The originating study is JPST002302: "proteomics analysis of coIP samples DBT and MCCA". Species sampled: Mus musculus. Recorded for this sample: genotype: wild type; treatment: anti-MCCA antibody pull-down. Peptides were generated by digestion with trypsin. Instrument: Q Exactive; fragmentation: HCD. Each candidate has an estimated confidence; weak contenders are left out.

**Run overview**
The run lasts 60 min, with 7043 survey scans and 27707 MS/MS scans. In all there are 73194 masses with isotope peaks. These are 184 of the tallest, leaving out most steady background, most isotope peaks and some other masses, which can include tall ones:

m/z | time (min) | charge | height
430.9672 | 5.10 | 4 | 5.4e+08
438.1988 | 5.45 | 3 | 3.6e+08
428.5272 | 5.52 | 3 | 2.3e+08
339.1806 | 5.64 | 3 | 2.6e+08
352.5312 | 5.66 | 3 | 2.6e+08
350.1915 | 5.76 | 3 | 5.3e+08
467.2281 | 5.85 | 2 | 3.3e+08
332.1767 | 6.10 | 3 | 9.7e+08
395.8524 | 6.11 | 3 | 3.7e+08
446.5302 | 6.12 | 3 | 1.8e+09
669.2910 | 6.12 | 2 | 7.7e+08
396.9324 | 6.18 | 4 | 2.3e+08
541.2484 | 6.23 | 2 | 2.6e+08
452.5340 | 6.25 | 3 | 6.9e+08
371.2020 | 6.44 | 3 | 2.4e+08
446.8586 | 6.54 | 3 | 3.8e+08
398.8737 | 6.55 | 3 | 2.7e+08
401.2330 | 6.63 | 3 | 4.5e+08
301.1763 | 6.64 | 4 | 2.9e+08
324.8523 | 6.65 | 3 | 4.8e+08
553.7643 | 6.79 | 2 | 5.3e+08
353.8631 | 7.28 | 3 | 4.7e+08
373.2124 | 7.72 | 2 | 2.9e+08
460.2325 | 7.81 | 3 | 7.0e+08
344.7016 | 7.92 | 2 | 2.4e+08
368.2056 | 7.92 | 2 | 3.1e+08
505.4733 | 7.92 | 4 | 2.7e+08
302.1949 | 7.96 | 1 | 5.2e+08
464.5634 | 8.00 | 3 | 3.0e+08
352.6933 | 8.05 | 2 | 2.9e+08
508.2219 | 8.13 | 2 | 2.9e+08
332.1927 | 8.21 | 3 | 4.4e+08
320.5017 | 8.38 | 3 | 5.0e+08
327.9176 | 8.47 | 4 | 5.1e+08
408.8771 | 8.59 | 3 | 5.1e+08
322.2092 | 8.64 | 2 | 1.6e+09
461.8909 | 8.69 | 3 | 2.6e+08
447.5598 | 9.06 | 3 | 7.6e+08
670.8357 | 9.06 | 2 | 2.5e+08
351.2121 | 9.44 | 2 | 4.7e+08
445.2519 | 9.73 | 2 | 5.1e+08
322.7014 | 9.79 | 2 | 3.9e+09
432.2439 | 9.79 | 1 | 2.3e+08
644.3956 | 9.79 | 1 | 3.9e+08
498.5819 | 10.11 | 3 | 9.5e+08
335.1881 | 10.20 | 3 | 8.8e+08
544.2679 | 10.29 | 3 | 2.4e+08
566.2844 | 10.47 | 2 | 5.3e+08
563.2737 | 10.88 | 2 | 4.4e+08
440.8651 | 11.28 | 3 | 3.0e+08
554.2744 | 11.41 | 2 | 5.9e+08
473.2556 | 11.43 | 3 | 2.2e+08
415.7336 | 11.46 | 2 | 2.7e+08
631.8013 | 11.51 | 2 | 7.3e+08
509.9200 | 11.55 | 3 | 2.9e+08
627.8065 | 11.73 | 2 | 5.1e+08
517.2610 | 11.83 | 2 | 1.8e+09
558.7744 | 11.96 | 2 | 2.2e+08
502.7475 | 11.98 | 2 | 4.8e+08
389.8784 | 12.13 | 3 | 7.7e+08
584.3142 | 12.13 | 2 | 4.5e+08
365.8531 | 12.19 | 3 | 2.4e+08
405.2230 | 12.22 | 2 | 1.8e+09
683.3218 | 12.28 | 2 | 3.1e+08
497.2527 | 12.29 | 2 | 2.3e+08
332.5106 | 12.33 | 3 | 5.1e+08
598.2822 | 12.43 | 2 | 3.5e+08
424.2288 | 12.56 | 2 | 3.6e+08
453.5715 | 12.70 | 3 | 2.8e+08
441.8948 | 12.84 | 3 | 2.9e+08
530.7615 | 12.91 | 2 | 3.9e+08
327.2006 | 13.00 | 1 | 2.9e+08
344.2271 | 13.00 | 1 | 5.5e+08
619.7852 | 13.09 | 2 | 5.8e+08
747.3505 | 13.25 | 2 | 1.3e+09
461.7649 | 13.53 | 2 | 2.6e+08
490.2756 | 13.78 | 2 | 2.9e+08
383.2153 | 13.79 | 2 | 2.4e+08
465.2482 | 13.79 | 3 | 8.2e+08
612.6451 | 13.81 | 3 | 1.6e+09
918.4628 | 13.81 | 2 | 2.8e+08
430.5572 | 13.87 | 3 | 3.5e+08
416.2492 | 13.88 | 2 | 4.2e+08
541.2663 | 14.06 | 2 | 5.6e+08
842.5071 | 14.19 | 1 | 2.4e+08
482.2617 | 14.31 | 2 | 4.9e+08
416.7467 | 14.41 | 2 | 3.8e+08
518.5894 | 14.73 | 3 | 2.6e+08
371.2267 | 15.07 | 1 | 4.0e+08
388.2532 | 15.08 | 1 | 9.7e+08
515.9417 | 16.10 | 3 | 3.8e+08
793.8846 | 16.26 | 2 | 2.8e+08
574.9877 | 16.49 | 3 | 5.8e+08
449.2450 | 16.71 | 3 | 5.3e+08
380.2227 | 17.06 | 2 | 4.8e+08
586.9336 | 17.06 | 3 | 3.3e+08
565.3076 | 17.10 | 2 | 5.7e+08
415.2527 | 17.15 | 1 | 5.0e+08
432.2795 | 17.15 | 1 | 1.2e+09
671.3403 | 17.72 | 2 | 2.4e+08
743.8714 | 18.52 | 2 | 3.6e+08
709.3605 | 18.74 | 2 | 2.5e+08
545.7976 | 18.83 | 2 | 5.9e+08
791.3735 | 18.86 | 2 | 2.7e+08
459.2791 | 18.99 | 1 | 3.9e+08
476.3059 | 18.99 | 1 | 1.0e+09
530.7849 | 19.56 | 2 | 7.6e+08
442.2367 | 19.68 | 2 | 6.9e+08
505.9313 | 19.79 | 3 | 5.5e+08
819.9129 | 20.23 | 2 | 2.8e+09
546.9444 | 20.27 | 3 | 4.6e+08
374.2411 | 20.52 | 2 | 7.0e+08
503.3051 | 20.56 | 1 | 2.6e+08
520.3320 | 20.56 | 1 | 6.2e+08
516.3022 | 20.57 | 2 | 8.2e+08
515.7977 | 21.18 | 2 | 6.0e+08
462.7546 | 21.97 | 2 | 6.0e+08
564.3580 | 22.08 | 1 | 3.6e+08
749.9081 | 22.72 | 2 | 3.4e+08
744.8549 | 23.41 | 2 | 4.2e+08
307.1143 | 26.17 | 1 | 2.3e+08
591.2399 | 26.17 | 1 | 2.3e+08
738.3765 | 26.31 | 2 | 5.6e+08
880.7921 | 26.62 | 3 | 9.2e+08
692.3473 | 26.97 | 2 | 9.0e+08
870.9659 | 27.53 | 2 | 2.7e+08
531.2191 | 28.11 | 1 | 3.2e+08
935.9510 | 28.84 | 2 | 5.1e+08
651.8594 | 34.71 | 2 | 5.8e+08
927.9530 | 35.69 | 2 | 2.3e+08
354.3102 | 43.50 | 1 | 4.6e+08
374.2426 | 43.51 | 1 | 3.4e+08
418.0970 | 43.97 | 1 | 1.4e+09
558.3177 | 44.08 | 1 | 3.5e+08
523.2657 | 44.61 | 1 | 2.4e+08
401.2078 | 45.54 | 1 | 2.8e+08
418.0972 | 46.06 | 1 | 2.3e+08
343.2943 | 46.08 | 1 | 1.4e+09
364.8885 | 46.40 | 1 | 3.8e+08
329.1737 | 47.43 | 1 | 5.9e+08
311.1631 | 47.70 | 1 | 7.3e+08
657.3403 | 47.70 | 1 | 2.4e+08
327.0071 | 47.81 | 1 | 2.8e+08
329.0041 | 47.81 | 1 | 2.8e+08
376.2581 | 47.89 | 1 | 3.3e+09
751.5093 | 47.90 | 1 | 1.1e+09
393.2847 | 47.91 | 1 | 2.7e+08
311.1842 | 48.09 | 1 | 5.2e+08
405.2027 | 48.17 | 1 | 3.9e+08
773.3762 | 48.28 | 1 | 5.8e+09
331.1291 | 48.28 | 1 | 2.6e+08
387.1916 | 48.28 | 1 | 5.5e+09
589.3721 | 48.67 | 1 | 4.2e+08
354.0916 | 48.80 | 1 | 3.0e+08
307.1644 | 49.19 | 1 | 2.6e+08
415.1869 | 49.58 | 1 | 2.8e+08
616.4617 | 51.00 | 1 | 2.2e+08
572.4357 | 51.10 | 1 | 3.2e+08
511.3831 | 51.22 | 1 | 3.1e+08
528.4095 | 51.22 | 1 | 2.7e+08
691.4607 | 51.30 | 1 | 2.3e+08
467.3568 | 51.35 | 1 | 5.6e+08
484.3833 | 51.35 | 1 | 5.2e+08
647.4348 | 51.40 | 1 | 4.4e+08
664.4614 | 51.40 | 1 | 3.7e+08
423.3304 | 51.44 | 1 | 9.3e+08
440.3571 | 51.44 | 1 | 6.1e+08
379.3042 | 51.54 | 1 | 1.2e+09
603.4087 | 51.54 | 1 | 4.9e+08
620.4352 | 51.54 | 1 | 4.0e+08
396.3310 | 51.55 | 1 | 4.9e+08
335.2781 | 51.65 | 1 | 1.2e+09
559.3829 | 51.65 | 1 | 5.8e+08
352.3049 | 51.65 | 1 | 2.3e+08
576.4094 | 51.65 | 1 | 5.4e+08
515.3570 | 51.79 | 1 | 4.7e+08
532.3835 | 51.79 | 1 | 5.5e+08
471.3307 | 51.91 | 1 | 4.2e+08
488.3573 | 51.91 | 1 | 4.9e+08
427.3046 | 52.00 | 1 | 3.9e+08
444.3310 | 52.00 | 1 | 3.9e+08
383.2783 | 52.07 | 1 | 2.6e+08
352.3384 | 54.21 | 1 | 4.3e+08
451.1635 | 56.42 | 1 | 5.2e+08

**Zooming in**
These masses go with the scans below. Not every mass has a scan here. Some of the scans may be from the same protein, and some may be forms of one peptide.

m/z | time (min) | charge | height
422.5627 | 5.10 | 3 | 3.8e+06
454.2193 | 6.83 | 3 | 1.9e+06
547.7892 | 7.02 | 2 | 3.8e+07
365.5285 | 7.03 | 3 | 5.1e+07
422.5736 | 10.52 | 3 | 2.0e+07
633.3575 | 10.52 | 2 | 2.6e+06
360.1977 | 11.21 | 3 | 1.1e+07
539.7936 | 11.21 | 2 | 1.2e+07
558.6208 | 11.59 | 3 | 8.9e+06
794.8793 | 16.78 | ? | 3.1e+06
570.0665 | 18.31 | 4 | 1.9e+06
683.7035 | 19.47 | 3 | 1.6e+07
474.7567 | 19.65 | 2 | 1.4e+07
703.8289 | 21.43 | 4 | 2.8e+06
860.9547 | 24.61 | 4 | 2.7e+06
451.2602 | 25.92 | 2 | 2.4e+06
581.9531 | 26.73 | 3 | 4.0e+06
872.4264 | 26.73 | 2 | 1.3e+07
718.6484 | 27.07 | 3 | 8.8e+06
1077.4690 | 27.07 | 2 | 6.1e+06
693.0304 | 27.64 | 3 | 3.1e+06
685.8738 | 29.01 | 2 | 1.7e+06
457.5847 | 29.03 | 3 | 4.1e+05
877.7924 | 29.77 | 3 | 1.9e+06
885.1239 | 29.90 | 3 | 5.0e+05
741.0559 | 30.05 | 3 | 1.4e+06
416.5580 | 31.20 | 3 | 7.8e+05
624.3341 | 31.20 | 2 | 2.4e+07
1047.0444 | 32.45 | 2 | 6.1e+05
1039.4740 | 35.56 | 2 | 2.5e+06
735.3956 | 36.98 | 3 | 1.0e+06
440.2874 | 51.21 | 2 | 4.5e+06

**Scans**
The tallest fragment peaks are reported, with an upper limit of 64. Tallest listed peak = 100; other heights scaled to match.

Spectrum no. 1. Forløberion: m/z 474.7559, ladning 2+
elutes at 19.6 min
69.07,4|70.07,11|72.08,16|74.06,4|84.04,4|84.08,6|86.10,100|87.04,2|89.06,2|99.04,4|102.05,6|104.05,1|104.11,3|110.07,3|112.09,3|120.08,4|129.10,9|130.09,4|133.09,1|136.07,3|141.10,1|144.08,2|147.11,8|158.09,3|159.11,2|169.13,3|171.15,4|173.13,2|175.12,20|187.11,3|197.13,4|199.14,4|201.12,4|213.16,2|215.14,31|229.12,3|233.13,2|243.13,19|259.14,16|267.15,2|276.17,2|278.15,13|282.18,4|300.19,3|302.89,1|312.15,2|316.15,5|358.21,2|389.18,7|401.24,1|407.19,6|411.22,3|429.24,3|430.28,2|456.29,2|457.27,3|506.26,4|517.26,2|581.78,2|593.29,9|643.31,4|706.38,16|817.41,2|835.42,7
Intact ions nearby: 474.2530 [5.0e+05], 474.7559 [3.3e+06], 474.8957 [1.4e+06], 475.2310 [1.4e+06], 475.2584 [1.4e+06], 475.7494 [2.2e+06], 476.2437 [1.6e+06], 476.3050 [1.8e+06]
Fragment assignments: imm L/I = 86.10; a2 = 215.14; b2 = 243.13; y6 = 706.38; imm V = 72.08; y2 = 278.15; y5 = 593.29; y1-H2O = 129.10; y1 = 147.11; y3-H2O = 389.18; y7 = 835.42; imm K-NH3 = 84.08; imm E = 102.05; y3 = 407.19; internal SVE = 316.15; internal LSV-H2O = 282.18; imm E-H2O = 84.04; internal LS = 201.12; y1-NH3 = 130.09; y4 = 506.26; internal SV = 187.11; internal VE = 229.12; internal LSV = 300.19; y7-H2O = 817.41; internal SV-CO = 159.11; internal LS-CO = 173.13; imm M = 104.05
Sequence: IELSVEMK
Chance of being right: 99%

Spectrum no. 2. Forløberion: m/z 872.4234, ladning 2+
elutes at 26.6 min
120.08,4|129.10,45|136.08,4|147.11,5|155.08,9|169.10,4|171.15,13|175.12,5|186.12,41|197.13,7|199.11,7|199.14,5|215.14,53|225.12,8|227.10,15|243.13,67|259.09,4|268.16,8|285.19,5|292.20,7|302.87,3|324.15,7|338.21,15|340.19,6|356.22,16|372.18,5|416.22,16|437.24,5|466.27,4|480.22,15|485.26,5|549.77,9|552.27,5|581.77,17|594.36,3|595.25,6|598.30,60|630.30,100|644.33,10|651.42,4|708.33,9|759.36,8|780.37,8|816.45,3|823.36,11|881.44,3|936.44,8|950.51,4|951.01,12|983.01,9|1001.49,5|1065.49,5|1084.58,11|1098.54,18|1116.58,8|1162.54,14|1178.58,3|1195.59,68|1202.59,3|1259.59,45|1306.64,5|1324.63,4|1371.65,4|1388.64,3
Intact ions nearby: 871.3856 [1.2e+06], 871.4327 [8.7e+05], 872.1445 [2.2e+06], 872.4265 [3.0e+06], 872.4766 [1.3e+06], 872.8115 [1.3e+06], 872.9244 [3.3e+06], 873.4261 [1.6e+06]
Fragment assignments: y11++ = 630.30; y11-CH4SO = 1195.59; b2 = 243.13; y11-CH4SO++ = 598.30; a2 = 215.14; y11 = 1259.59; y10-CH4SO = 1098.54; y10++ = 581.77; b3 = 356.22; y4-CH4SO = 416.22; y4 = 480.22; internal EP = 227.10; b3-H2O = 338.21; y10 = 1162.54; y7 = 823.36; y6-CH4SO = 644.33; y10-CH4SO++ = 549.77; y6 = 708.33; y7-CH4SO = 759.36; y8 = 936.44; b2-H2O = 225.12; internal EP-CO = 199.11; internal EPP = 324.15; internal LEP = 340.19; y5 = 595.25; b4 = 485.26; internal PPEID = 552.27; y9 = 1065.49; internal LEPP = 437.24; y1 = 175.12; y9-CH4SO = 1001.49; y12-CH4SO = 1324.63; y12 = 1388.64
Sequence: EILEPPEIDLDASM[Oxidation]R
Chance of being right: 99%

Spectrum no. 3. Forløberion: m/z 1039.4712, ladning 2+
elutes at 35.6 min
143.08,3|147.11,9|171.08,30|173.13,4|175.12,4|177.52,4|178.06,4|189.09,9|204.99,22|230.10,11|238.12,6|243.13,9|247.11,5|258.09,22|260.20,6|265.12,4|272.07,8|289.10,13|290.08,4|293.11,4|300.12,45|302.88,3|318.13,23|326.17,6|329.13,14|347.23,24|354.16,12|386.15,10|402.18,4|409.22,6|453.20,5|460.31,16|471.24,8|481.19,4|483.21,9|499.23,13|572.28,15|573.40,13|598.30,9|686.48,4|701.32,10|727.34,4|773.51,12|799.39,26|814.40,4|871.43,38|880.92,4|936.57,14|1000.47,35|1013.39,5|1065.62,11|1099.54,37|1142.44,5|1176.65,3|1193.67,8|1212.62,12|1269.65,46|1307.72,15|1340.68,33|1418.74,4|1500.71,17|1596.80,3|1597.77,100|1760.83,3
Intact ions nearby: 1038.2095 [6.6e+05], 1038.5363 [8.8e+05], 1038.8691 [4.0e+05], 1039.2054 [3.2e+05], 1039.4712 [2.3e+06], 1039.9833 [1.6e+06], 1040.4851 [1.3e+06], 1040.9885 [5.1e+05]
Fragment assignments: y14 = 1597.77; y11 = 1269.65; b3-H2O = 300.12; y7 = 871.43; y9 = 1099.54; y8 = 1000.47; y12 = 1340.68; b2-H2O = 171.08; y14++ = 799.39; b3 = 318.13; internal PC[Carbamidomethyl] = 258.09; y13 = 1500.71; y4 = 572.28; internal PC[Carbamidomethyl]A = 329.13; internal C[Carbamidomethyl]AG = 289.10; internal PC[Carbamidomethyl]AGL = 499.23; y10 = 1212.62; internal PC[Carbamidomethyl]-CO = 230.10; internal PC[Carbamidomethyl]AG = 386.15; y5 = 701.32; internal LE = 243.13; b2 = 189.09; y10-NH3++ = 598.30; y3 = 409.22; a4 = 453.20; internal EY = 293.11; y15++ = 880.92; y1 = 175.12; internal EY-CO = 265.12; b4 = 481.19; internal C[Carbamidomethyl]AGL = 402.18; y6 = 814.40; y15 = 1760.83
Sequence: STEYPC[Carbamidomethyl]AGLVEGLEYSFR
Chance of being right: 90%

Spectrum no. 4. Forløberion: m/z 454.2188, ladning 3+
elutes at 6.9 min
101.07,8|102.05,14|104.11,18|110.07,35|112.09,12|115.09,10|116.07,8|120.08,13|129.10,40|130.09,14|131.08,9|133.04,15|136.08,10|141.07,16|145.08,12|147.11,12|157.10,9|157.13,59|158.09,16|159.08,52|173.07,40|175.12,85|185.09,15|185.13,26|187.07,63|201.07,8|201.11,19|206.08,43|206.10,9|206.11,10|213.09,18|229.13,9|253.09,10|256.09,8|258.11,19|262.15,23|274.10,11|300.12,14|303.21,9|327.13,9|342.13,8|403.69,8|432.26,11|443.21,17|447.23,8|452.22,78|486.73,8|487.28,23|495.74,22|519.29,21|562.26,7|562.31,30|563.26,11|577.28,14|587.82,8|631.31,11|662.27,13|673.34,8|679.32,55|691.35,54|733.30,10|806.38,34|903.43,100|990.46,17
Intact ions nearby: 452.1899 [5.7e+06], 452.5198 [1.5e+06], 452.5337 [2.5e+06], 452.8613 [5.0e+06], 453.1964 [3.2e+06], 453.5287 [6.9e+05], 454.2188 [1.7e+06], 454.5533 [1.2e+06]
Fragment assignments: y7 = 903.43; y1 = 175.12; y7++ = 452.22; internal AD = 187.07; a2 = 157.13; y5 = 691.35; internal AS = 159.08; y6 = 806.38; y4 = 562.31; b2 = 185.13; y3-H2O = 487.28; y8++ = 495.74; internal ADA = 258.11; internal PD = 213.09; y7-H2O++ = 443.21; y8 = 990.46; internal AS-H2O = 141.07; y1-NH3 = 158.09; internal SP = 185.09; imm E = 102.05; internal SPD = 300.12; imm R-NH3 = 112.09; internal DAS = 274.10; y2 = 303.21; internal SP-CO = 157.10; internal AS-CO = 131.08; y6++ = 403.69; internal DAS-H2O = 256.09; internal PDE = 342.13; y5-H2O = 673.34; y8-H2O++ = 486.73
Sequence: IADASPDEGW[Oxidation]KR
Chance of being right: 75%
Could also be: something else, 25%

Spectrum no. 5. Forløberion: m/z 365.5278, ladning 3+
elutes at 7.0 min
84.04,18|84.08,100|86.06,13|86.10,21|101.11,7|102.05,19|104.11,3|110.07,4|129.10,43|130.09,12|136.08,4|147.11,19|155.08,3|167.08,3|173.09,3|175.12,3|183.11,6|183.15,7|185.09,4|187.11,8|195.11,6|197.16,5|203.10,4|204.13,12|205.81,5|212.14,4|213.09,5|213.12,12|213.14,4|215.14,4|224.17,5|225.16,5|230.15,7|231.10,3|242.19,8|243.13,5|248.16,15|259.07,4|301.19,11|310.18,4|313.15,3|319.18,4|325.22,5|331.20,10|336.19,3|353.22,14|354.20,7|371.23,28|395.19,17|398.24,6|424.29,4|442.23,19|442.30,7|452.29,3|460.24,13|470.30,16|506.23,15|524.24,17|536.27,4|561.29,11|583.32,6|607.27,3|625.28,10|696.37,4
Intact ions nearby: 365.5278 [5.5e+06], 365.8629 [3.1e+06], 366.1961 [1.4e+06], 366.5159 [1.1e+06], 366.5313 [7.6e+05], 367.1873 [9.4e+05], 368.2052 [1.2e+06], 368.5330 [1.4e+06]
Fragment assignments: imm K-NH3 = 84.08; y1-H2O = 129.10; b3 = 371.23; imm L/I = 86.10; y1 = 147.11; imm E = 102.05; imm E-H2O = 84.04; y4 = 524.24; y3 = 395.19; b4 = 470.30; y2 = 248.16; y4-H2O = 506.23; b3-H2O = 353.22; y4-CH4SO = 460.24; y1-NH3 = 130.09; y5-CH4SO = 561.29; y3-CH4SO = 331.20; y5 = 625.28; b2 = 242.19; y2-H2O = 230.15; a4 = 442.30; a1 = 101.11; b3-NH3 = 354.20; b2-NH3 = 225.16; b2-H2O = 224.17; b4-H2O = 452.29; y5-H2O = 607.27; y5++ = 313.15
Sequence: KLEVTEM[Oxidation]TK
Chance of being right: 99%

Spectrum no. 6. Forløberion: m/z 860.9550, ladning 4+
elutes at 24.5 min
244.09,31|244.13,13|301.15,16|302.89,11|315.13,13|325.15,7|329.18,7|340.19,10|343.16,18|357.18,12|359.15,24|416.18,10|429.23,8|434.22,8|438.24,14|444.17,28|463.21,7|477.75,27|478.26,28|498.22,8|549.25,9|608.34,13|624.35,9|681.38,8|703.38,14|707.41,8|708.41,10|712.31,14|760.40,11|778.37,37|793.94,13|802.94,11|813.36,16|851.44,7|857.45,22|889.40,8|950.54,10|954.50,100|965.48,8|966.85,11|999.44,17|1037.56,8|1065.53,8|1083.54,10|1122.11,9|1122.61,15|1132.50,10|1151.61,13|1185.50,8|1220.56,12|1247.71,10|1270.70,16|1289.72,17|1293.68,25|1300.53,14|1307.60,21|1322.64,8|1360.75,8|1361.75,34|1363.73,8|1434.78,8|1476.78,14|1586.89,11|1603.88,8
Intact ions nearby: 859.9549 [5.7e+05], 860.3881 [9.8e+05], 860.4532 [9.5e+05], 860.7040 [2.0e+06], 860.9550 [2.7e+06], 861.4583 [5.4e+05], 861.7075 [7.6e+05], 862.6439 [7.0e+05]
Fragment assignments: y9 = 954.50; y9++ isotope = 478.26; b4 = 444.17; y9++ = 477.75; y12 = 1293.68; y8 = 857.45; internal NEV = 343.16; y24++ = 1270.70; y21++ isotope = 1122.61; y6 = 703.38; b3 = 315.13; internal GIGE = 357.18; y7 = 760.40; internal PIE = 340.19; y10 = 1083.54; a4 = 416.18; y21++ = 1122.11; y8++ = 429.23; y10-H2O = 1065.53; y26++ = 1363.73; internal NEV-H2O = 325.15
Sequence: AENEVGIGEPSLPSRPVVAKDPIEPPGPPTNFK via the M+2 peak
Chance of being right: 90%

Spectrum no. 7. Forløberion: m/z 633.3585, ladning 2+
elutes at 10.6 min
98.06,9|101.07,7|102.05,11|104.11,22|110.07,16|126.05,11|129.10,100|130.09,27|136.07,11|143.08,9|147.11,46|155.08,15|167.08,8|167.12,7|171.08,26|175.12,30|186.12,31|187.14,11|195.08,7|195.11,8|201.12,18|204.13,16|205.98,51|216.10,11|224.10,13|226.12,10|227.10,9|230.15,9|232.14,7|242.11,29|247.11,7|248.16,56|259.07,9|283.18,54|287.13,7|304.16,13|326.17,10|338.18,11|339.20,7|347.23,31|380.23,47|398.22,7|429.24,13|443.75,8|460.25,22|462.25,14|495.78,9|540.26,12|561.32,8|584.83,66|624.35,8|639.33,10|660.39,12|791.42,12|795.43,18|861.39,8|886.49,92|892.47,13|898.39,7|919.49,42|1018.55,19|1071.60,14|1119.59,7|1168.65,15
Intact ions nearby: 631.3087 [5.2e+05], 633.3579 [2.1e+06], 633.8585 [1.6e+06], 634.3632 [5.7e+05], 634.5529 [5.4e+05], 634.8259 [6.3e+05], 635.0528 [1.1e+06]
Fragment assignments: y1-H2O = 129.10; y8 = 886.49; y11++ = 584.83; y2 = 248.16; internal PGK = 283.18; b4 = 380.23; y1 = 147.11; b9 = 919.49; y3 = 347.23; internal GK = 186.12; y1-NH3 = 130.09; b9++ = 460.25; b10 = 1018.55; internal VT = 201.12; internal PG = 155.08; y11 = 1168.65; y4 = 462.25; y10 = 1071.60; y6 = 660.39; internal PEVVD = 540.26; imm E = 102.05; internal PEV = 326.17; internal PEVVDV = 639.33; internal PE = 227.10; y2-H2O = 230.15; b2 = 195.11; prec-H2O++ = 624.35; y5 = 561.32; y8++ = 443.75; b11 = 1119.59; a2 = 167.12
Sequence: PPGKPEVVDVTK
Chance of being right: 99%

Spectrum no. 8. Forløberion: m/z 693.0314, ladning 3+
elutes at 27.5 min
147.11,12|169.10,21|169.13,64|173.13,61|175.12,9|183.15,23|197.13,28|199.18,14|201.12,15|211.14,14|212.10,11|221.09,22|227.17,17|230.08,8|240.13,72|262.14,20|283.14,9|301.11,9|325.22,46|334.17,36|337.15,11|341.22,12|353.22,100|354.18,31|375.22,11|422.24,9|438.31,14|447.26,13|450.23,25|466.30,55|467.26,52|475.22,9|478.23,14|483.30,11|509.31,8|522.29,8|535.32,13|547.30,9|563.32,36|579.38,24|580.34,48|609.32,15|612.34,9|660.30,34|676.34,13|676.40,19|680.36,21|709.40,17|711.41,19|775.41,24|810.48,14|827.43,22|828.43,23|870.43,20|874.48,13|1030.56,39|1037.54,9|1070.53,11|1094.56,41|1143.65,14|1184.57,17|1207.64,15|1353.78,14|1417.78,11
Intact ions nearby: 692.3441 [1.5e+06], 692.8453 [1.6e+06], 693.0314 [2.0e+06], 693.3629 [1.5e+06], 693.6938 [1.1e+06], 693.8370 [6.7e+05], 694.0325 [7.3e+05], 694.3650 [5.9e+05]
Fragment assignments: a2 = 169.13; y9 = 1094.56; y9-CH4SO = 1030.56; internal IGY = 334.17; b7 = 660.30; b2 = 197.13; y6 = 775.41; b9 = 870.43; y6-CH4SO = 711.41; y12++ = 709.40; y10 = 1207.64; y10-CH4SO = 1143.65; y7-CH4SO = 810.48; y12-CH4SO = 1353.78; internal IIGY = 447.26; y7 = 874.48; y5 = 676.34; y1 = 147.11; y12 = 1417.78; y4-CH4SO = 483.30; y8 = 1037.54; y5-CH4SO = 612.34; b4 = 475.22; internal GGAP = 283.14; internal DGGA = 301.11; y4 = 547.30; internal DGG = 230.08
Sequence: PVYDGGAPIIGYVVEM[Oxidation]RPK
Chance of being right: 90%
Could also be: PVYDGGAPIIGYVVEMRP[Oxidation]K, 10%

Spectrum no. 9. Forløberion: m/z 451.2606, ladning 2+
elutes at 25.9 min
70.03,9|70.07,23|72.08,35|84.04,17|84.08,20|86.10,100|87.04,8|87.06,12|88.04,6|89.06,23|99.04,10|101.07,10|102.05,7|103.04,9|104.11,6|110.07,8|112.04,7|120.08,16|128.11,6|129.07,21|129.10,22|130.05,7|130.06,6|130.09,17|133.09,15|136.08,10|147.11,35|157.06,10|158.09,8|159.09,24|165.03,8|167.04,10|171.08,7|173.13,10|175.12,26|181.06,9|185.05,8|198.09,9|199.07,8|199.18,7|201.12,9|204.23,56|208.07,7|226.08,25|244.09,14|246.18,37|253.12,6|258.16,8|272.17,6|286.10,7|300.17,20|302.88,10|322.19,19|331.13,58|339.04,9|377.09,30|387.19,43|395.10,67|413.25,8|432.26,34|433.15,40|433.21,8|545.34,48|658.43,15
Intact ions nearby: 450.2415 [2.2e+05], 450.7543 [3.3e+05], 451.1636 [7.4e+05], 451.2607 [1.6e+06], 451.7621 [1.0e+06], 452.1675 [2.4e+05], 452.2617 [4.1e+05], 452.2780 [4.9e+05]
Fragment assignments: imm L/I = 86.10; y4 = 545.34; y2 = 246.18; y1 = 147.11; imm V = 72.08; y3 = 432.26; b2-H2O = 226.08; imm W = 159.09; y1-H2O = 129.10; a1 = 129.07; imm K-NH3 = 84.08; y1-NH3 = 130.09; y5 = 658.43; b2 = 244.09; imm N = 87.06; b1 = 157.06; internal LLW = 413.25
Sequence: [Acetyl]-NSLLWVK
Chance of being right: 45%
Could also be: [Acetyl]-NSILWVK, 45%

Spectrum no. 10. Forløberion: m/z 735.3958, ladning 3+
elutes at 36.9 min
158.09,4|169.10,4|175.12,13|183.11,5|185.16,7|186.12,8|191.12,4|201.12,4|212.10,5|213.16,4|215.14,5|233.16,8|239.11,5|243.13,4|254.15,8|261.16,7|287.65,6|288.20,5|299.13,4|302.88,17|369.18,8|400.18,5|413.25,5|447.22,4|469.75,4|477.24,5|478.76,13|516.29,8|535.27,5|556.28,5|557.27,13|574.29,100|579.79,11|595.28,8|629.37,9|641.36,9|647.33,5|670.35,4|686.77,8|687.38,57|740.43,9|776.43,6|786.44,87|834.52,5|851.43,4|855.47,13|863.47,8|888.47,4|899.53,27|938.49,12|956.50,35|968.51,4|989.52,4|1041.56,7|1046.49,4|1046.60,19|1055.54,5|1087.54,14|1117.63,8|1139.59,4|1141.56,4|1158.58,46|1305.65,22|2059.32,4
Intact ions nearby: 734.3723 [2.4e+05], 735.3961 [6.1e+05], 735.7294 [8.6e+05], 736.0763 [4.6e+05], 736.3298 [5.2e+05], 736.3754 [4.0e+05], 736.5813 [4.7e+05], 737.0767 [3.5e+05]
Fragment assignments: y5 = 574.29; y7 = 786.44; y6 = 687.38; b11 = 1158.58; b9 = 956.50; y8 = 899.53; b12 = 1305.65; y9 = 1046.60; b10 = 1087.54; y5-NH3 = 557.27; y1 = 175.12; b9++ = 478.76; b9-H2O = 938.49; b11++ = 579.79; b6 = 641.36; b7 = 740.43; b2 = 186.12; y10 = 1117.63; internal FL-CO = 233.16; internal FL = 261.16; internal LV-CO = 185.16; y5++ = 287.65; y4 = 477.24; b4 = 413.25; b10-H2O++ = 535.27; internal PN = 212.10; internal GQVD = 400.18; y5-H2O = 556.28; y6-NH3 = 670.35; internal PNS = 299.13; b9-H2O++ = 469.75; b11-NH3 = 1141.56; b2-NH3 = 169.10; internal LV = 213.16; y1-NH3 = 158.09
Sequence: KGQVDLVDTMAFLVIPNSTR
Chance of being right: 99%

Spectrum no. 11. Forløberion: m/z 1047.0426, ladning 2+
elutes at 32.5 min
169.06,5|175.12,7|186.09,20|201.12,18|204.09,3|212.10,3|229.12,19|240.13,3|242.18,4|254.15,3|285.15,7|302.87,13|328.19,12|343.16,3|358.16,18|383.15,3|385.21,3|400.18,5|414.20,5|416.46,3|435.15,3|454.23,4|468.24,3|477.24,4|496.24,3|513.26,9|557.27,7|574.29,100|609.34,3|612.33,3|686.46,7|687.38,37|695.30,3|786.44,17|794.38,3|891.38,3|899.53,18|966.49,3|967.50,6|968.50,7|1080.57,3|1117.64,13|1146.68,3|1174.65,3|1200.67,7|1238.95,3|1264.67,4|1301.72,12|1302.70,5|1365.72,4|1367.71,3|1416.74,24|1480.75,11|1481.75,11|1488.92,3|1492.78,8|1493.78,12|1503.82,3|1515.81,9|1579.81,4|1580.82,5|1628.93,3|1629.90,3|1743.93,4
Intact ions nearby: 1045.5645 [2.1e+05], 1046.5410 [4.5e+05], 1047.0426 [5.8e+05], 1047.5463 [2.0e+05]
Fragment assignments: y5 = 574.29; y6 = 687.38; y13-CH4SO = 1416.74; b2 = 186.09; internal DL = 229.12; internal DL-CO = 201.12; y8 = 899.53; y7 = 786.44; y10 = 1117.64; internal VDL = 328.19; y12-CH4SO = 1301.72; y13 isotope = 1481.75; y13 = 1480.75; y14-CH4SO = 1515.81; b5 = 513.26; y11-CH4SO = 1200.67; b3 = 285.15; y5-NH3 = 557.27; y1 = 175.12; b2-NH3 = 169.06; y14 isotope = 1580.82; b4 = 400.18; y4 = 477.24; y14 = 1579.81; y12 = 1365.72; y11 = 1264.67; internal PN = 212.10; internal DTM[Oxidation]A = 435.15; b6 = 612.33; b4-NH3 = 383.15; b5-NH3 = 496.24; internal QVD = 343.16
Sequence: GQVDLVDTM[Oxidation]AFLVIPNSTR via the M+1 peak
Chance of being right: 99%

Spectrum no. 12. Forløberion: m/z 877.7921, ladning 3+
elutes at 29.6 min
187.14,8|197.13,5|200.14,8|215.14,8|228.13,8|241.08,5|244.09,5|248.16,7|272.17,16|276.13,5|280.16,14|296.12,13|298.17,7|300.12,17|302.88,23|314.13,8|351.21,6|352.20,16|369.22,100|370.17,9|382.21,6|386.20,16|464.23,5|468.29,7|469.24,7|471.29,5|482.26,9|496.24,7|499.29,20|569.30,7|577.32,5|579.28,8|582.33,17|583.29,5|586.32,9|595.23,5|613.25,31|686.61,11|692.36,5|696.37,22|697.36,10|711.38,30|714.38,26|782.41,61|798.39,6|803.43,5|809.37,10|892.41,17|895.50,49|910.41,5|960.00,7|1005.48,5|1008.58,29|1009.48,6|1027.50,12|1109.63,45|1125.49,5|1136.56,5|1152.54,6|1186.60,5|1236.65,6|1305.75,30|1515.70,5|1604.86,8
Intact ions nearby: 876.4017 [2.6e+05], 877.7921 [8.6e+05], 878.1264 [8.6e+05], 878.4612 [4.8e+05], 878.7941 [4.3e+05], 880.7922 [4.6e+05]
Fragment assignments: y3 = 369.22; y7 = 782.41; y8 = 895.50; y10 = 1109.63; internal PSEPSD = 613.25; y12 = 1305.75; y6 = 711.38; y9 = 1008.58; b7 = 714.38; b7-H2O = 696.37; b5 = 499.29; internal PSD = 300.12; y5 = 582.33; y2 = 272.17; y3-NH3 = 352.20; b4 = 386.20; internal PVT-H2O = 280.16; internal PSE-H2O = 296.12; b10 = 1027.50; b5-NH3 = 482.26; b6 = 586.32; internal NI = 228.13; internal TI-CO = 187.14; y15 = 1604.86; internal TI = 215.14; internal PSE = 314.13; internal NI-CO = 200.14; internal PVT = 298.17; y4 = 468.29; internal PSDPV = 496.24; y3-H2O = 351.21; internal EN = 244.09; internal PV = 197.13; a5 = 471.29
Sequence: TAVNISQPSEPSDPVTILAENVPPR
Chance of being right: 99%

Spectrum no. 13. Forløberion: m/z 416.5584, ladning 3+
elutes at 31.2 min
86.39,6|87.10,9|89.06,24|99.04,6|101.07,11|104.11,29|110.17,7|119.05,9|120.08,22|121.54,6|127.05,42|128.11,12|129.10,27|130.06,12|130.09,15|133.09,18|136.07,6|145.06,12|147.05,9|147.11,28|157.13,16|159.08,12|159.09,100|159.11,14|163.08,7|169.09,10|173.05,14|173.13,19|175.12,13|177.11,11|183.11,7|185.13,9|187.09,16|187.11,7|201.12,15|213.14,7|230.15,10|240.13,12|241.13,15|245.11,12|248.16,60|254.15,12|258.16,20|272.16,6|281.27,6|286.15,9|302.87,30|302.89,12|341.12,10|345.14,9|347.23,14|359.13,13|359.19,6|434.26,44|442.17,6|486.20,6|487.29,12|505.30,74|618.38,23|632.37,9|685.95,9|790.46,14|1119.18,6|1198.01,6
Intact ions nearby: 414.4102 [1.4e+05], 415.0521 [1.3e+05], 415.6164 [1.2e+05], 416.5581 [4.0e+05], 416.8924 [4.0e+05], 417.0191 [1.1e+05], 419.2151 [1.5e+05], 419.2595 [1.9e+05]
Fragment assignments: imm W = 159.09; y5 = 505.30; y2 = 248.16; y4 = 434.26; y1 = 147.11; y1-H2O = 129.10; y6 = 618.38; internal WV-CO = 258.16; internal VT-CO = 173.13; internal AL-CO = 157.13; y1-NH3 = 130.09; internal VT = 201.12; b2 = 173.05; y3 = 347.23; internal SV-CO = 159.11; y8 = 790.46; b3 = 359.13; y5-H2O = 487.29; internal AS = 159.08; internal VTA-H2O = 254.15; a2 = 145.06; y2-H2O = 230.15; b3-H2O = 341.12; internal AL = 185.13; internal WV = 286.15; internal VT-H2O = 183.11; internal SV = 187.11; internal ASVT = 359.19; internal VTA = 272.16
Sequence: GDWVTALASVTK
Chance of being right: 99%

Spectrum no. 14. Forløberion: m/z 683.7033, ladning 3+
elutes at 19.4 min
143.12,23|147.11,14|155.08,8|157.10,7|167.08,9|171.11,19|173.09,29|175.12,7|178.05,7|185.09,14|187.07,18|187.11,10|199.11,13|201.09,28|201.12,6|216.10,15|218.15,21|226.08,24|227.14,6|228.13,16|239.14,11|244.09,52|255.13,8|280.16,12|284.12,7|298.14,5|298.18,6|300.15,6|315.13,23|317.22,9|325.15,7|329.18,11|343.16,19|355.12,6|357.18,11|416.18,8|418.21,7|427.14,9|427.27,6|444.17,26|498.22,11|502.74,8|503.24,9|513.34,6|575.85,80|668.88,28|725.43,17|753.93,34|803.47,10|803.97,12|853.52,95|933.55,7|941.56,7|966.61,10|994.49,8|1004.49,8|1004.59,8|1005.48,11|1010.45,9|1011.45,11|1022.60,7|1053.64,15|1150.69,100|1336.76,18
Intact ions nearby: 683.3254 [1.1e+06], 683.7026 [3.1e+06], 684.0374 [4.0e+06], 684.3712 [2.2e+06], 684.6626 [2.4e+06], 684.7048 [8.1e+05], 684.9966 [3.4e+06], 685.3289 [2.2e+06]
Fragment assignments: y11 = 1150.69; y8 = 853.52; y11++ = 575.85; internal EN = 244.09; y15++ = 753.93; a2 = 173.09; b2 = 201.09; y13++ = 668.88; b4 = 444.17; internal EN-H2O = 226.08; b3 = 315.13; internal GI-CO = 143.12; y2 = 218.15; internal NEV = 343.16; internal GI = 171.11; internal GE = 187.07; y13 = 1336.76; y14++ = 725.43; internal GIG = 228.13; internal EN-CO = 216.10; y10 = 1053.64; y1 = 147.11; internal PS = 185.09; y16++ isotope = 803.97; internal PSL-H2O = 280.16; internal GIGE = 357.18; y9 = 966.61; y16++ = 803.47; internal PS-H2O = 167.08; b4-NH3 = 427.14; y3 = 317.22; a4 = 416.18; internal GEP = 284.12; internal NEV-H2O = 325.15; internal VG = 157.10; y8++ = 427.27; y5 = 513.34; internal PSL = 298.18; y2-NH3 = 201.12; internal IGE = 300.15
Sequence: AENEVGIGEPSLPSRPVVAK
Chance of being right: 99%

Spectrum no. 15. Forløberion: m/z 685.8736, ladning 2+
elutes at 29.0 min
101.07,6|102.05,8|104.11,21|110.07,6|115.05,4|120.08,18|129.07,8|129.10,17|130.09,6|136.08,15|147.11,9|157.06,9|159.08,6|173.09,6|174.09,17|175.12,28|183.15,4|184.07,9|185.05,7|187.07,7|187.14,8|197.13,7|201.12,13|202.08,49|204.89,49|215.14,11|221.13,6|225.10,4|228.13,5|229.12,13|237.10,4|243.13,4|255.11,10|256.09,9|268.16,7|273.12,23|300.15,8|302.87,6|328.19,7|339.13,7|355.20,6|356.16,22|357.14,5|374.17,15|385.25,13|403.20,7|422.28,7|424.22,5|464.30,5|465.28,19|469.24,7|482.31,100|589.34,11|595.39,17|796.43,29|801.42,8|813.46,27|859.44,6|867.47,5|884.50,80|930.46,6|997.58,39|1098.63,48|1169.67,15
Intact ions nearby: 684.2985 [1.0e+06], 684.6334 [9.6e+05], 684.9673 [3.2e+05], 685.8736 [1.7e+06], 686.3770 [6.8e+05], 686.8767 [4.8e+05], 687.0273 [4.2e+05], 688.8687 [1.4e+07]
Fragment assignments: y4 = 482.31; y7 = 884.50; b2 = 202.08; y9 = 1098.63; y8 = 997.58; y6-NH3 = 796.43; y1 = 175.12; y6 = 813.46; b3 = 273.12; b4-H2O = 356.16; y4-NH3 = 465.28; y5 = 595.39; a2 = 174.09; y10 = 1169.67; b4 = 374.17; y3 = 385.25; internal TL = 215.14; b3-H2O = 255.11; b3-NH3 = 256.09; b2-H2O = 184.07; internal TL-CO = 187.14; internal TL-H2O = 197.13; internal LAW[Dioxidation] = 403.20; b5-H2O = 469.24; b2-NH3 = 185.05; internal SA = 159.08; internal AT = 173.09; y7-NH3 = 867.47; y4-H2O = 464.30; b4-NH3 = 357.14
Sequence: NSATLAW[Dioxidation]LPPLR
Chance of being right: 90%

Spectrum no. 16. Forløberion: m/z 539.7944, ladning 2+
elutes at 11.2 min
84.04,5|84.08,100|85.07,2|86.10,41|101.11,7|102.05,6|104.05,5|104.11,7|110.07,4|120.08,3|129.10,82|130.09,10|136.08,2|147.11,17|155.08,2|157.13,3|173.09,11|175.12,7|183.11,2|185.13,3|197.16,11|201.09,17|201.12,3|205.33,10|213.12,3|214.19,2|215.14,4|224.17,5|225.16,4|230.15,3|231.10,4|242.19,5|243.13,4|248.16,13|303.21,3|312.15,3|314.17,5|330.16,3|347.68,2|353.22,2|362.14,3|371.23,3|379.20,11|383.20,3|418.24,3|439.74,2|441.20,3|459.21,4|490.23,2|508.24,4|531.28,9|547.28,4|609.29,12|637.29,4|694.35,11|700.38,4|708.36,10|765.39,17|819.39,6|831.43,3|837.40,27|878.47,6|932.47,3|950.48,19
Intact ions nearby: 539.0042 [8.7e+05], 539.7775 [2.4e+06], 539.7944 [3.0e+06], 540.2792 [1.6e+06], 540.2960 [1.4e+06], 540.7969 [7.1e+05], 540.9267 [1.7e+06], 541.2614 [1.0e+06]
Relative to scan 5, this peptide measures about 15.99 Da lighter. The peaks in common include scan 5's b2, b3, y1 and y2. Shifted by that mass: that scan's y3 to 379.20, y4 to 508.24, y5 to 609.29.
Fragment assignments: imm K-NH3 = 84.08; y1-H2O = 129.10; imm L/I = 86.10; y7 = 837.40; y8 = 950.48; y1 = 147.11; y2 = 248.16; y5 = 609.29; y3 = 379.20; y6 = 708.36; y1-NH3 = 130.09; prec-NH3++ = 531.28; a1 = 101.11; y7-H2O = 819.39; imm E = 102.05; b2-H2O = 224.17; b2 = 242.19; imm M = 104.05; imm E-H2O = 84.04; internal EVTE = 459.21; y4 = 508.24; b2-NH3 = 225.16; b6 = 700.38; y2-H2O = 230.15; b3 = 371.23; b8 = 932.47; b7 = 831.43; internal EVT = 330.16; internal TEM = 362.14; internal EVT-H2O = 312.15; b3-H2O = 353.22; y4-H2O = 490.23; a2 = 214.19
Sequence: KLEVTEMTK
Chance of being right: 99%
Probably co-isolated: AEIAFEDRK, 2+, precursor 539.78. Ions: b2 = 201.09; y2 = 303.21; b3 = 314.17; y3 = 418.24; y4 = 547.28; y5 = 694.35; y6 = 765.39; y7 = 878.47

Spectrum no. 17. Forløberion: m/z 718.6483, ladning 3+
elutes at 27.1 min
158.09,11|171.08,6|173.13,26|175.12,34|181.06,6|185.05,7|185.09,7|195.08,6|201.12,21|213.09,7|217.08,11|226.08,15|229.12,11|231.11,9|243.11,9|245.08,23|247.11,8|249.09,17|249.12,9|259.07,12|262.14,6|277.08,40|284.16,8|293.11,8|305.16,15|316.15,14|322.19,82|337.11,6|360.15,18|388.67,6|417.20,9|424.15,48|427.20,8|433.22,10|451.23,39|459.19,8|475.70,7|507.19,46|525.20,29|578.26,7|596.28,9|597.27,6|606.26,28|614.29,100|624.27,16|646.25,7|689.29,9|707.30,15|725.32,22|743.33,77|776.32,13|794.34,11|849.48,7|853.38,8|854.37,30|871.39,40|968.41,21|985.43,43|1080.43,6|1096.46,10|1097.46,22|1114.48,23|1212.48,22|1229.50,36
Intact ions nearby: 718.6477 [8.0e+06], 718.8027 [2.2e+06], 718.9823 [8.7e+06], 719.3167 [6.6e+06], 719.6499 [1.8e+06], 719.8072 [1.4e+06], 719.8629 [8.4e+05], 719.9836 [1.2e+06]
Fragment assignments: y4 = 614.29; y2 = 322.19; y5 = 743.33; b3 = 424.15; b4-H2O = 507.19; y7 = 985.43; y6 = 871.39; b2 = 277.08; y3 = 451.23; y9 = 1229.50; y1 = 175.12; y6-NH3 = 854.37; b4 = 525.20; b5-H2O = 606.26; internal TV-CO = 173.13; internal DE = 245.08; y8 = 1114.48; b6 = 725.32; y8-NH3 = 1097.46; y9-NH3 = 1212.48; y7-NH3 = 968.41; internal TV = 201.12; b3-CH4SO = 360.15; a2 = 249.09; b5 = 624.27; b6-H2O = 707.30; y2-NH3 = 305.16; internal SLD = 316.15; b2-H2O = 259.07; y1-NH3 = 158.09; internal LD = 229.12; b7-H2O = 794.34; internal DE-CO = 217.08; y3-H2O = 433.22; y8-H2O = 1096.46; internal FT = 249.12; y4-H2O = 596.28; internal TSLD = 417.20; internal NQ = 243.11; internal FT-H2O = 231.11; y6-H2O = 853.38; internal EY = 293.11; y6-H2O++ = 427.20; b2-CH4SO = 213.09; y4-NH3 = 597.27
Sequence: M[Oxidation]EFTVTSLDENQEYEFR
Chance of being right: 99%

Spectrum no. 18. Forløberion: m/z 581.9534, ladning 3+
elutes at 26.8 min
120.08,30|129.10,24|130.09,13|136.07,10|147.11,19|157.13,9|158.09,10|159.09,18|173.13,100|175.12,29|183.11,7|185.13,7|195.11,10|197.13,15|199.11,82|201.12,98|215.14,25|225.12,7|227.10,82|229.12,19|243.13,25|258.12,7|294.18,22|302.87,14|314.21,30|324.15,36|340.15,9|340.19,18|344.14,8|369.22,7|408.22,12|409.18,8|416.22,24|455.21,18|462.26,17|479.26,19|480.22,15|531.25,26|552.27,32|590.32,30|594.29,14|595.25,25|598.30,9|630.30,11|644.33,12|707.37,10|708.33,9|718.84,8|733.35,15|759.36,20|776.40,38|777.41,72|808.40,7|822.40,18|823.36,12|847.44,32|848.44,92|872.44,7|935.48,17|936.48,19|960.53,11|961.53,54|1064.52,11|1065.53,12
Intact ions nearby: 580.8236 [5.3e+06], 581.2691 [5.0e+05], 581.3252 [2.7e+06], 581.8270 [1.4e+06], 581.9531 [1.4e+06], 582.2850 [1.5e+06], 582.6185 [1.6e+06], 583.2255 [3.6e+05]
The same neutral mass as scan 2, at another charge and at about the same time. The peaks in common include that scan's b2, y1, y4, y5, y6, y7 and y11++.
Fragment assignments: y1 = 175.12; y5-CH4SO = 531.25; y5 = 595.25; b2 = 243.13; a2 = 215.14; y4-CH4SO = 416.22; y7-CH4SO = 759.36; y4 = 480.22; y6-CH4SO = 644.33; y7 = 823.36; y11++ = 630.30; y1-NH3 = 158.09; y11-CH4SO++ = 598.30; y6 = 708.33; y3 = 409.18; b2-H2O = 225.12; y8-CH4SO = 872.44; b7 = 808.40
Sequence: EILEPPEIDLDASM[Oxidation]R
Chance of being right: 90%
Probably co-isolated: SLLAWQSLSR, 2+, precursor 580.82. Ions: b2 = 201.12; b3 = 314.21; y4 = 462.26; y5 = 590.32; y6 = 776.40; y7 = 847.44; y8 = 960.53

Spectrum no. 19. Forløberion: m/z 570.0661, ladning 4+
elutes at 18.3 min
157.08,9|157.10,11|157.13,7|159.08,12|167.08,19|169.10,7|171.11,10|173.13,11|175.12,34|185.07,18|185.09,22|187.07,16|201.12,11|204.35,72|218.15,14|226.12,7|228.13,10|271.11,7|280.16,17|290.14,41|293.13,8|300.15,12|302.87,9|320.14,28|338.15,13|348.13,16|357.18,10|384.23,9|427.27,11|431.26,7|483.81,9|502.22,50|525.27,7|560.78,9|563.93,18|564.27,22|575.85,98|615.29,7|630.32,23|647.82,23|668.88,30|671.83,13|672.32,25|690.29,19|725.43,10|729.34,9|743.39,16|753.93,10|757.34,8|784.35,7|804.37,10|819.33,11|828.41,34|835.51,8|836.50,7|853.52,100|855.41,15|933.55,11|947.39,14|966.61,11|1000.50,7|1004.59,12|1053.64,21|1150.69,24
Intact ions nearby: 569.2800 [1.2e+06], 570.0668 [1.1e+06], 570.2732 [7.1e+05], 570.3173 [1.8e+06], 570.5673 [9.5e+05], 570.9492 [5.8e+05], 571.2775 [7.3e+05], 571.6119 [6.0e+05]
Compared with scan 14, the neutral mass is about 228.15 Da heavier. Shared peaks include that scan's y8++, y9, y10, y11, y11++, y13++, y14++ and y15++. Shifted by that mass: scan 14's b4 to 672.32 (b6 here).
Fragment assignments: y8 = 853.52; y11++ = 575.85; b8 = 828.41; y13++ = 668.88; b6 = 672.32; y11 = 1150.69; y10 = 1053.64; y2 = 218.15; internal IGE = 300.15; y9 = 966.61; y8++ = 427.27; y2-NH3 = 201.12; internal GIGE = 357.18; y14++ = 725.43; y15++ = 753.93; internal GIG = 228.13; y9++ = 483.81; y11+++ = 384.23; y8-H2O = 835.51; b5-H2O = 525.27; y8-NH3 = 836.50
Sequence: VKAEN[Deamidated]EVGIGEPSLPSRPVVAK
Chance of being right: 85%
Could also be: something else, 15%

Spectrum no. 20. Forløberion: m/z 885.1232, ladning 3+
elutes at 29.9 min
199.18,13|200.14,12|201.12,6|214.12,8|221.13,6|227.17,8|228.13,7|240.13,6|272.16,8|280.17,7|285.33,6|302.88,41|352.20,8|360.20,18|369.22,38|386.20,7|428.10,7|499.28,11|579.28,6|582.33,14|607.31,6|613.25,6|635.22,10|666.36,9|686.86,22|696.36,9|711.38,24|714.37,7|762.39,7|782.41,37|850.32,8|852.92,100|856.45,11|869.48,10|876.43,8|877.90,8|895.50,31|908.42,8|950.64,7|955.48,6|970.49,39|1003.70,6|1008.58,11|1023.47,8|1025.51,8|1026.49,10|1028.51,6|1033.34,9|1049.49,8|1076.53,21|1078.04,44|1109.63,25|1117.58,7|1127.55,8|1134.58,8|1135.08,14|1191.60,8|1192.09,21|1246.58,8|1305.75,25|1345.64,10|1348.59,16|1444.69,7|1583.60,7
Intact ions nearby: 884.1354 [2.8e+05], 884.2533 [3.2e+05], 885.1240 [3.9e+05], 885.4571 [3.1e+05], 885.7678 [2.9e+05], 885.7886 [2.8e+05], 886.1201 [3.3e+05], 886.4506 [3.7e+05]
Compared with scan 12, the neutral mass is about 21.99 Da heavier. The peaks in common include scan 12's y3, y5, y6, y7, y8, y9, y10 and y12. Shifted by that mass: scan 12's b10 to 1049.49.
Fragment assignments: y20++ = 1078.04; y18++ = 970.49; y3 = 369.22; y7 = 782.41; y8 = 895.50; y12 = 1305.75; y10 = 1109.63; y6 = 711.38; y22++ isotope = 1192.09; b13 = 1348.59; y21++ isotope = 1135.08; y5 = 582.33; internal IL-CO = 199.18; internal NI-CO = 200.14; y9 = 1008.58; b5 = 499.28; internal PSE[Cation:Na]PSD = 635.22; b7-H2O = 696.36; b3 = 272.16; internal VN = 214.12; y22++ = 1191.60; y19-H2O++ = 1025.51; y21++ = 1134.58; internal IL = 227.17; b10 = 1049.49; y3-NH3 = 352.20; b7 = 714.37; internal NI = 228.13; b4 = 386.20; internal IS = 201.12
Sequence: TAVNISQPSEPSDPVTILAENVPPR with a sodium ion in place of a proton (+21.982 Da) (unlocalised)
Chance of being right: 90%

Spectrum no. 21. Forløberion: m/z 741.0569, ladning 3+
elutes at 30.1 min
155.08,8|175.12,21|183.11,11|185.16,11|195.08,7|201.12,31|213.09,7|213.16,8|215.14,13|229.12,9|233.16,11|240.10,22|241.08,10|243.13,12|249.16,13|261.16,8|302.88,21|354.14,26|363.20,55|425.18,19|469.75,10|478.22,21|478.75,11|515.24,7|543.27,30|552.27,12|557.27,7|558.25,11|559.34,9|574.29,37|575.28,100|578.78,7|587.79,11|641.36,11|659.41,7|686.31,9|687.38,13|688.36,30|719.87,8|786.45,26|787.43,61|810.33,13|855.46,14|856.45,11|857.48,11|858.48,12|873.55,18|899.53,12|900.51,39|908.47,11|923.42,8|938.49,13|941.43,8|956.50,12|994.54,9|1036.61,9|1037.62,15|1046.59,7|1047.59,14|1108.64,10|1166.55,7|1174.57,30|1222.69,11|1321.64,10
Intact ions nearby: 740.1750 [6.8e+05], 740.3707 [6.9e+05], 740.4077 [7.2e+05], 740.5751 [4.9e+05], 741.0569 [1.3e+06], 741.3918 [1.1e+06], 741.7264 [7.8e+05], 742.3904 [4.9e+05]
Against scan 10, the neutral mass is about 16.98 Da heavier. Shared peaks include that scan's b6, b9, b9++ and y1.
Fragment assignments: y5 = 575.28; y7 = 787.43; y3 = 363.20; y8 = 900.51; internal DL-CO = 201.12; b10-H2O++ = 543.27; b11 = 1174.57; y6 = 688.36; y1 = 175.12; y4 = 478.22; b8 = 855.46; b9-H2O = 938.49; b10++ = 552.27; b9 = 956.50; b11++ = 587.79; internal LV-CO = 185.16; b6 = 641.36; y5-NH3 = 558.25; internal FL-CO = 233.16; b9++ = 478.75; b12 = 1321.64; b9-H2O++ = 469.75; internal DL = 229.12; internal LV = 213.16; internal FL = 261.16; y5-H2O = 557.27; b11-H2O++ = 578.78; internal PN[Deamidated] = 213.09
Sequence: KGQVDLVDTM[Oxidation]AFLVIPN[Deamidated]STR
Chance of being right: 99%

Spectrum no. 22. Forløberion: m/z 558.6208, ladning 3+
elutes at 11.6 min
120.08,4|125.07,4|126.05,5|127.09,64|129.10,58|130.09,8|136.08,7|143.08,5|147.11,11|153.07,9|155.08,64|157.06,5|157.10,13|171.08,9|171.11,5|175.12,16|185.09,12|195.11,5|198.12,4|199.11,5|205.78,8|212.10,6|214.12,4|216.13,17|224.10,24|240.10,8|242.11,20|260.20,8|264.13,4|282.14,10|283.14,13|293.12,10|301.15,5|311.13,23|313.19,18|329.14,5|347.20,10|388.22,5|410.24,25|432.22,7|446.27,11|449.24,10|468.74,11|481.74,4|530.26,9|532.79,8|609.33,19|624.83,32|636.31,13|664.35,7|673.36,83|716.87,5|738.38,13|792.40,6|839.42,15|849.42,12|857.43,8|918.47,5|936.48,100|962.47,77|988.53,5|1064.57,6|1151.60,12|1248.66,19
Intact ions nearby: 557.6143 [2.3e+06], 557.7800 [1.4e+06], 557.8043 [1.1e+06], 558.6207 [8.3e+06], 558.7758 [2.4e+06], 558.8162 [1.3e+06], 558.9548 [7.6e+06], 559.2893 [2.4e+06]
Fragment assignments: b10 = 936.48; y12++ = 673.36; a2 = 127.09; b2 = 155.08; y11++ = 624.83; internal PPSK = 410.24; b3-H2O = 224.10; b4-H2O = 311.13; b3 = 242.11; y5 = 609.33; y11 = 1248.66; internal PSK = 313.19; internal SK = 216.13; y1 = 175.12; y7 = 839.42; internal SP-CO = 157.10; b8 = 738.38; internal SP = 185.09; y10 = 1151.60; y4 = 446.27; b10++ = 468.74; internal SPP = 282.14; y3 = 347.20; y9++ = 532.79; imm Y = 136.08; y12-H2O++ = 664.35; y9 = 1064.57; y13++ = 716.87; internal PP = 195.11; b4 = 329.14; a4 = 301.15; b10-H2O = 918.47; internal PT = 199.11; internal PT-CO = 171.11; a3 = 214.12; internal SPP-H2O = 264.13; internal SK-H2O = 198.12
Sequence: [Delta:H(2)C(2)]-AGSSPPSKPTEYVTAR
Chance of being right: 80%
Could also be: something else, 20%

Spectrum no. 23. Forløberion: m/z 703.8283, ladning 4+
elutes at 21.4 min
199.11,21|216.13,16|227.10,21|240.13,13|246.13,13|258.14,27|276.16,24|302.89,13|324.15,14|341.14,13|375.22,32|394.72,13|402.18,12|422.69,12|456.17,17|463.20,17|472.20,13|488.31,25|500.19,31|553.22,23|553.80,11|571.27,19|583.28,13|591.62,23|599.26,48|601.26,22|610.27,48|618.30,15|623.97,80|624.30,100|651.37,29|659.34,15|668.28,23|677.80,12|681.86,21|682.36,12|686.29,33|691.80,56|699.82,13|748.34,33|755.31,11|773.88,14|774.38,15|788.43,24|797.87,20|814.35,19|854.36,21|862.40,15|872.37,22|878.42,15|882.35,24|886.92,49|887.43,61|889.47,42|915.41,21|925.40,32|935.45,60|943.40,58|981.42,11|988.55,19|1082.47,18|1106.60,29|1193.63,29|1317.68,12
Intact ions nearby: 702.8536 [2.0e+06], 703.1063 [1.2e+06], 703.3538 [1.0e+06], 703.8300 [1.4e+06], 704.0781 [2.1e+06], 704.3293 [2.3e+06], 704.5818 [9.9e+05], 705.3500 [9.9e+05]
Fragment assignments: y17+++ isotope = 624.30; y17+++ = 623.97; y16++ isotope = 887.43; y17++ = 935.45; b8 = 943.40; y16++ = 886.92; b5 = 599.26; y7 = 889.47; b6 = 686.29; b8-H2O = 925.40; y3 = 375.22; b4 = 500.19; y5 = 651.37; y2-H2O = 258.14; y4 = 488.31; y6 = 788.43; y2 = 276.16; internal PPEND = 553.22; b6-H2O = 668.28; y16+++ = 591.62; b7 = 872.37; b7-H2O = 854.36; internal PE = 227.10; internal PE-CO = 199.11; a8 = 915.41; y8 = 988.55; a5 = 571.27; b8-H2O++ = 463.20; internal PEND = 456.17; y14++ isotope = 774.38; y12++ = 659.34; y16-NH3++ = 878.42; y14++ = 773.88; internal PPE = 324.15; internal PEN = 341.14; y6++ = 394.72; a4 = 472.20; internal THY = 402.18; y12 = 1317.68
Sequence: TSC[Propionamide]HVSWAPPENDGGSQVTHYIVEK
Chance of being right: 70%
Could also be: something else, 30%

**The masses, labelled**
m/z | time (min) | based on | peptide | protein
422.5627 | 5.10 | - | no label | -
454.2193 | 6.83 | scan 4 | IADASPDEGW[Oxidation]KR (uncertain) | Ttn, if the peptide is right
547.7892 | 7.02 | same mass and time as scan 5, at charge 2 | KLEVTEM[Oxidation]TK | Ttn
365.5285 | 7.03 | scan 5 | KLEVTEM[Oxidation]TK | Ttn
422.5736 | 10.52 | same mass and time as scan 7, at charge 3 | PPGKPEVVDVTK | Ttn
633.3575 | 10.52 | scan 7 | PPGKPEVVDVTK | Ttn
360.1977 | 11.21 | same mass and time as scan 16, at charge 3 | KLEVTEMTK | Ttn
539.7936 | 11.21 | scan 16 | KLEVTEMTK | Ttn
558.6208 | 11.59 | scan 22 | [Delta:H(2)C(2)]-AGSSPPSKPTEYVTAR (uncertain) | Ttn, if the peptide is right
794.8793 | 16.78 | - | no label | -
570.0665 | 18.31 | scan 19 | VKAEN[Deamidated]EVGIGEPSLPSRPVVAK | Ttn
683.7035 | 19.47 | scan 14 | AENEVGIGEPSLPSRPVVAK | Ttn
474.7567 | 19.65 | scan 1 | IELSVEMK | Ttn
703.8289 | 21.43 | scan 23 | TSC[Propionamide]HVSWAPPENDGGSQVTHYIVEK (uncertain) | Ttn, if the peptide is right
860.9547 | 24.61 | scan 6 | AENEVGIGEPSLPSRPVVAKDPIEPPGPPTNFK via the M+2 peak | Ttn
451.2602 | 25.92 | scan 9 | [Acetyl]-NSLLWVK (I or L uncertain) | Ttn (or a close relative)
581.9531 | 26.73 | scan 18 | EILEPPEIDLDASM[Oxidation]R | Ttn
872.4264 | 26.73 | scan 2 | EILEPPEIDLDASM[Oxidation]R | Ttn
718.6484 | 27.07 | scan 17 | M[Oxidation]EFTVTSLDENQEYEFR | Ttn
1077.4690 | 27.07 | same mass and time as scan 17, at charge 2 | M[Oxidation]EFTVTSLDENQEYEFR | Ttn
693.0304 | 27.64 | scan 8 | PVYDGGAPIIGYVVEM[Oxidation]RPK (site uncertain) | Ttn
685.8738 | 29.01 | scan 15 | NSATLAW[Dioxidation]LPPLR | Ttn
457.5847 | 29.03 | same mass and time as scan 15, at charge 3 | NSATLAW[Dioxidation]LPPLR | Ttn
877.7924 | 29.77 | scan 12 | TAVNISQPSEPSDPVTILAENVPPR | Ttn
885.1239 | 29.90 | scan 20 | TAVNISQPSEPSDPVTILAENVPPR + a sodium ion in place of a proton (+21.982 Da) (site open) | Ttn
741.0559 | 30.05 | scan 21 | KGQVDLVDTM[Oxidation]AFLVIPN[Deamidated]STR | Ttn
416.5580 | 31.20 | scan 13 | GDWVTALASVTK | Ttn
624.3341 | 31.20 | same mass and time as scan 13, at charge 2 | GDWVTALASVTK | Ttn
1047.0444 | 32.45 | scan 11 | GQVDLVDTM[Oxidation]AFLVIPNSTR via the M+1 peak | Ttn
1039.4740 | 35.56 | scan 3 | STEYPC[Carbamidomethyl]AGLVEGLEYSFR | Ttn
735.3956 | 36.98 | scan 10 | KGQVDLVDTMAFLVIPNSTR | Ttn
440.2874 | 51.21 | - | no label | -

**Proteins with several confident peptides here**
- Scans 1, 2, 3, 5, 6, 7, 8, 9, 10, 11, 12, 13, 14, 15, 16, 17, 18, 19, 20 and 21: 16 peptides of Titin (Ttn, A2ASS6). These scans cover residues 20259-20293, 20309-20327, 20349-20365, 20388-20402, 20440-20459, 20593-20613, 20826-20837, 20923-20929, 20937-20954, 20981-20992 and 21059-21091 of its 35213 residues. 1 of the peptides could also come from a close relative. Scans 4, 22 and 23 may belong here too.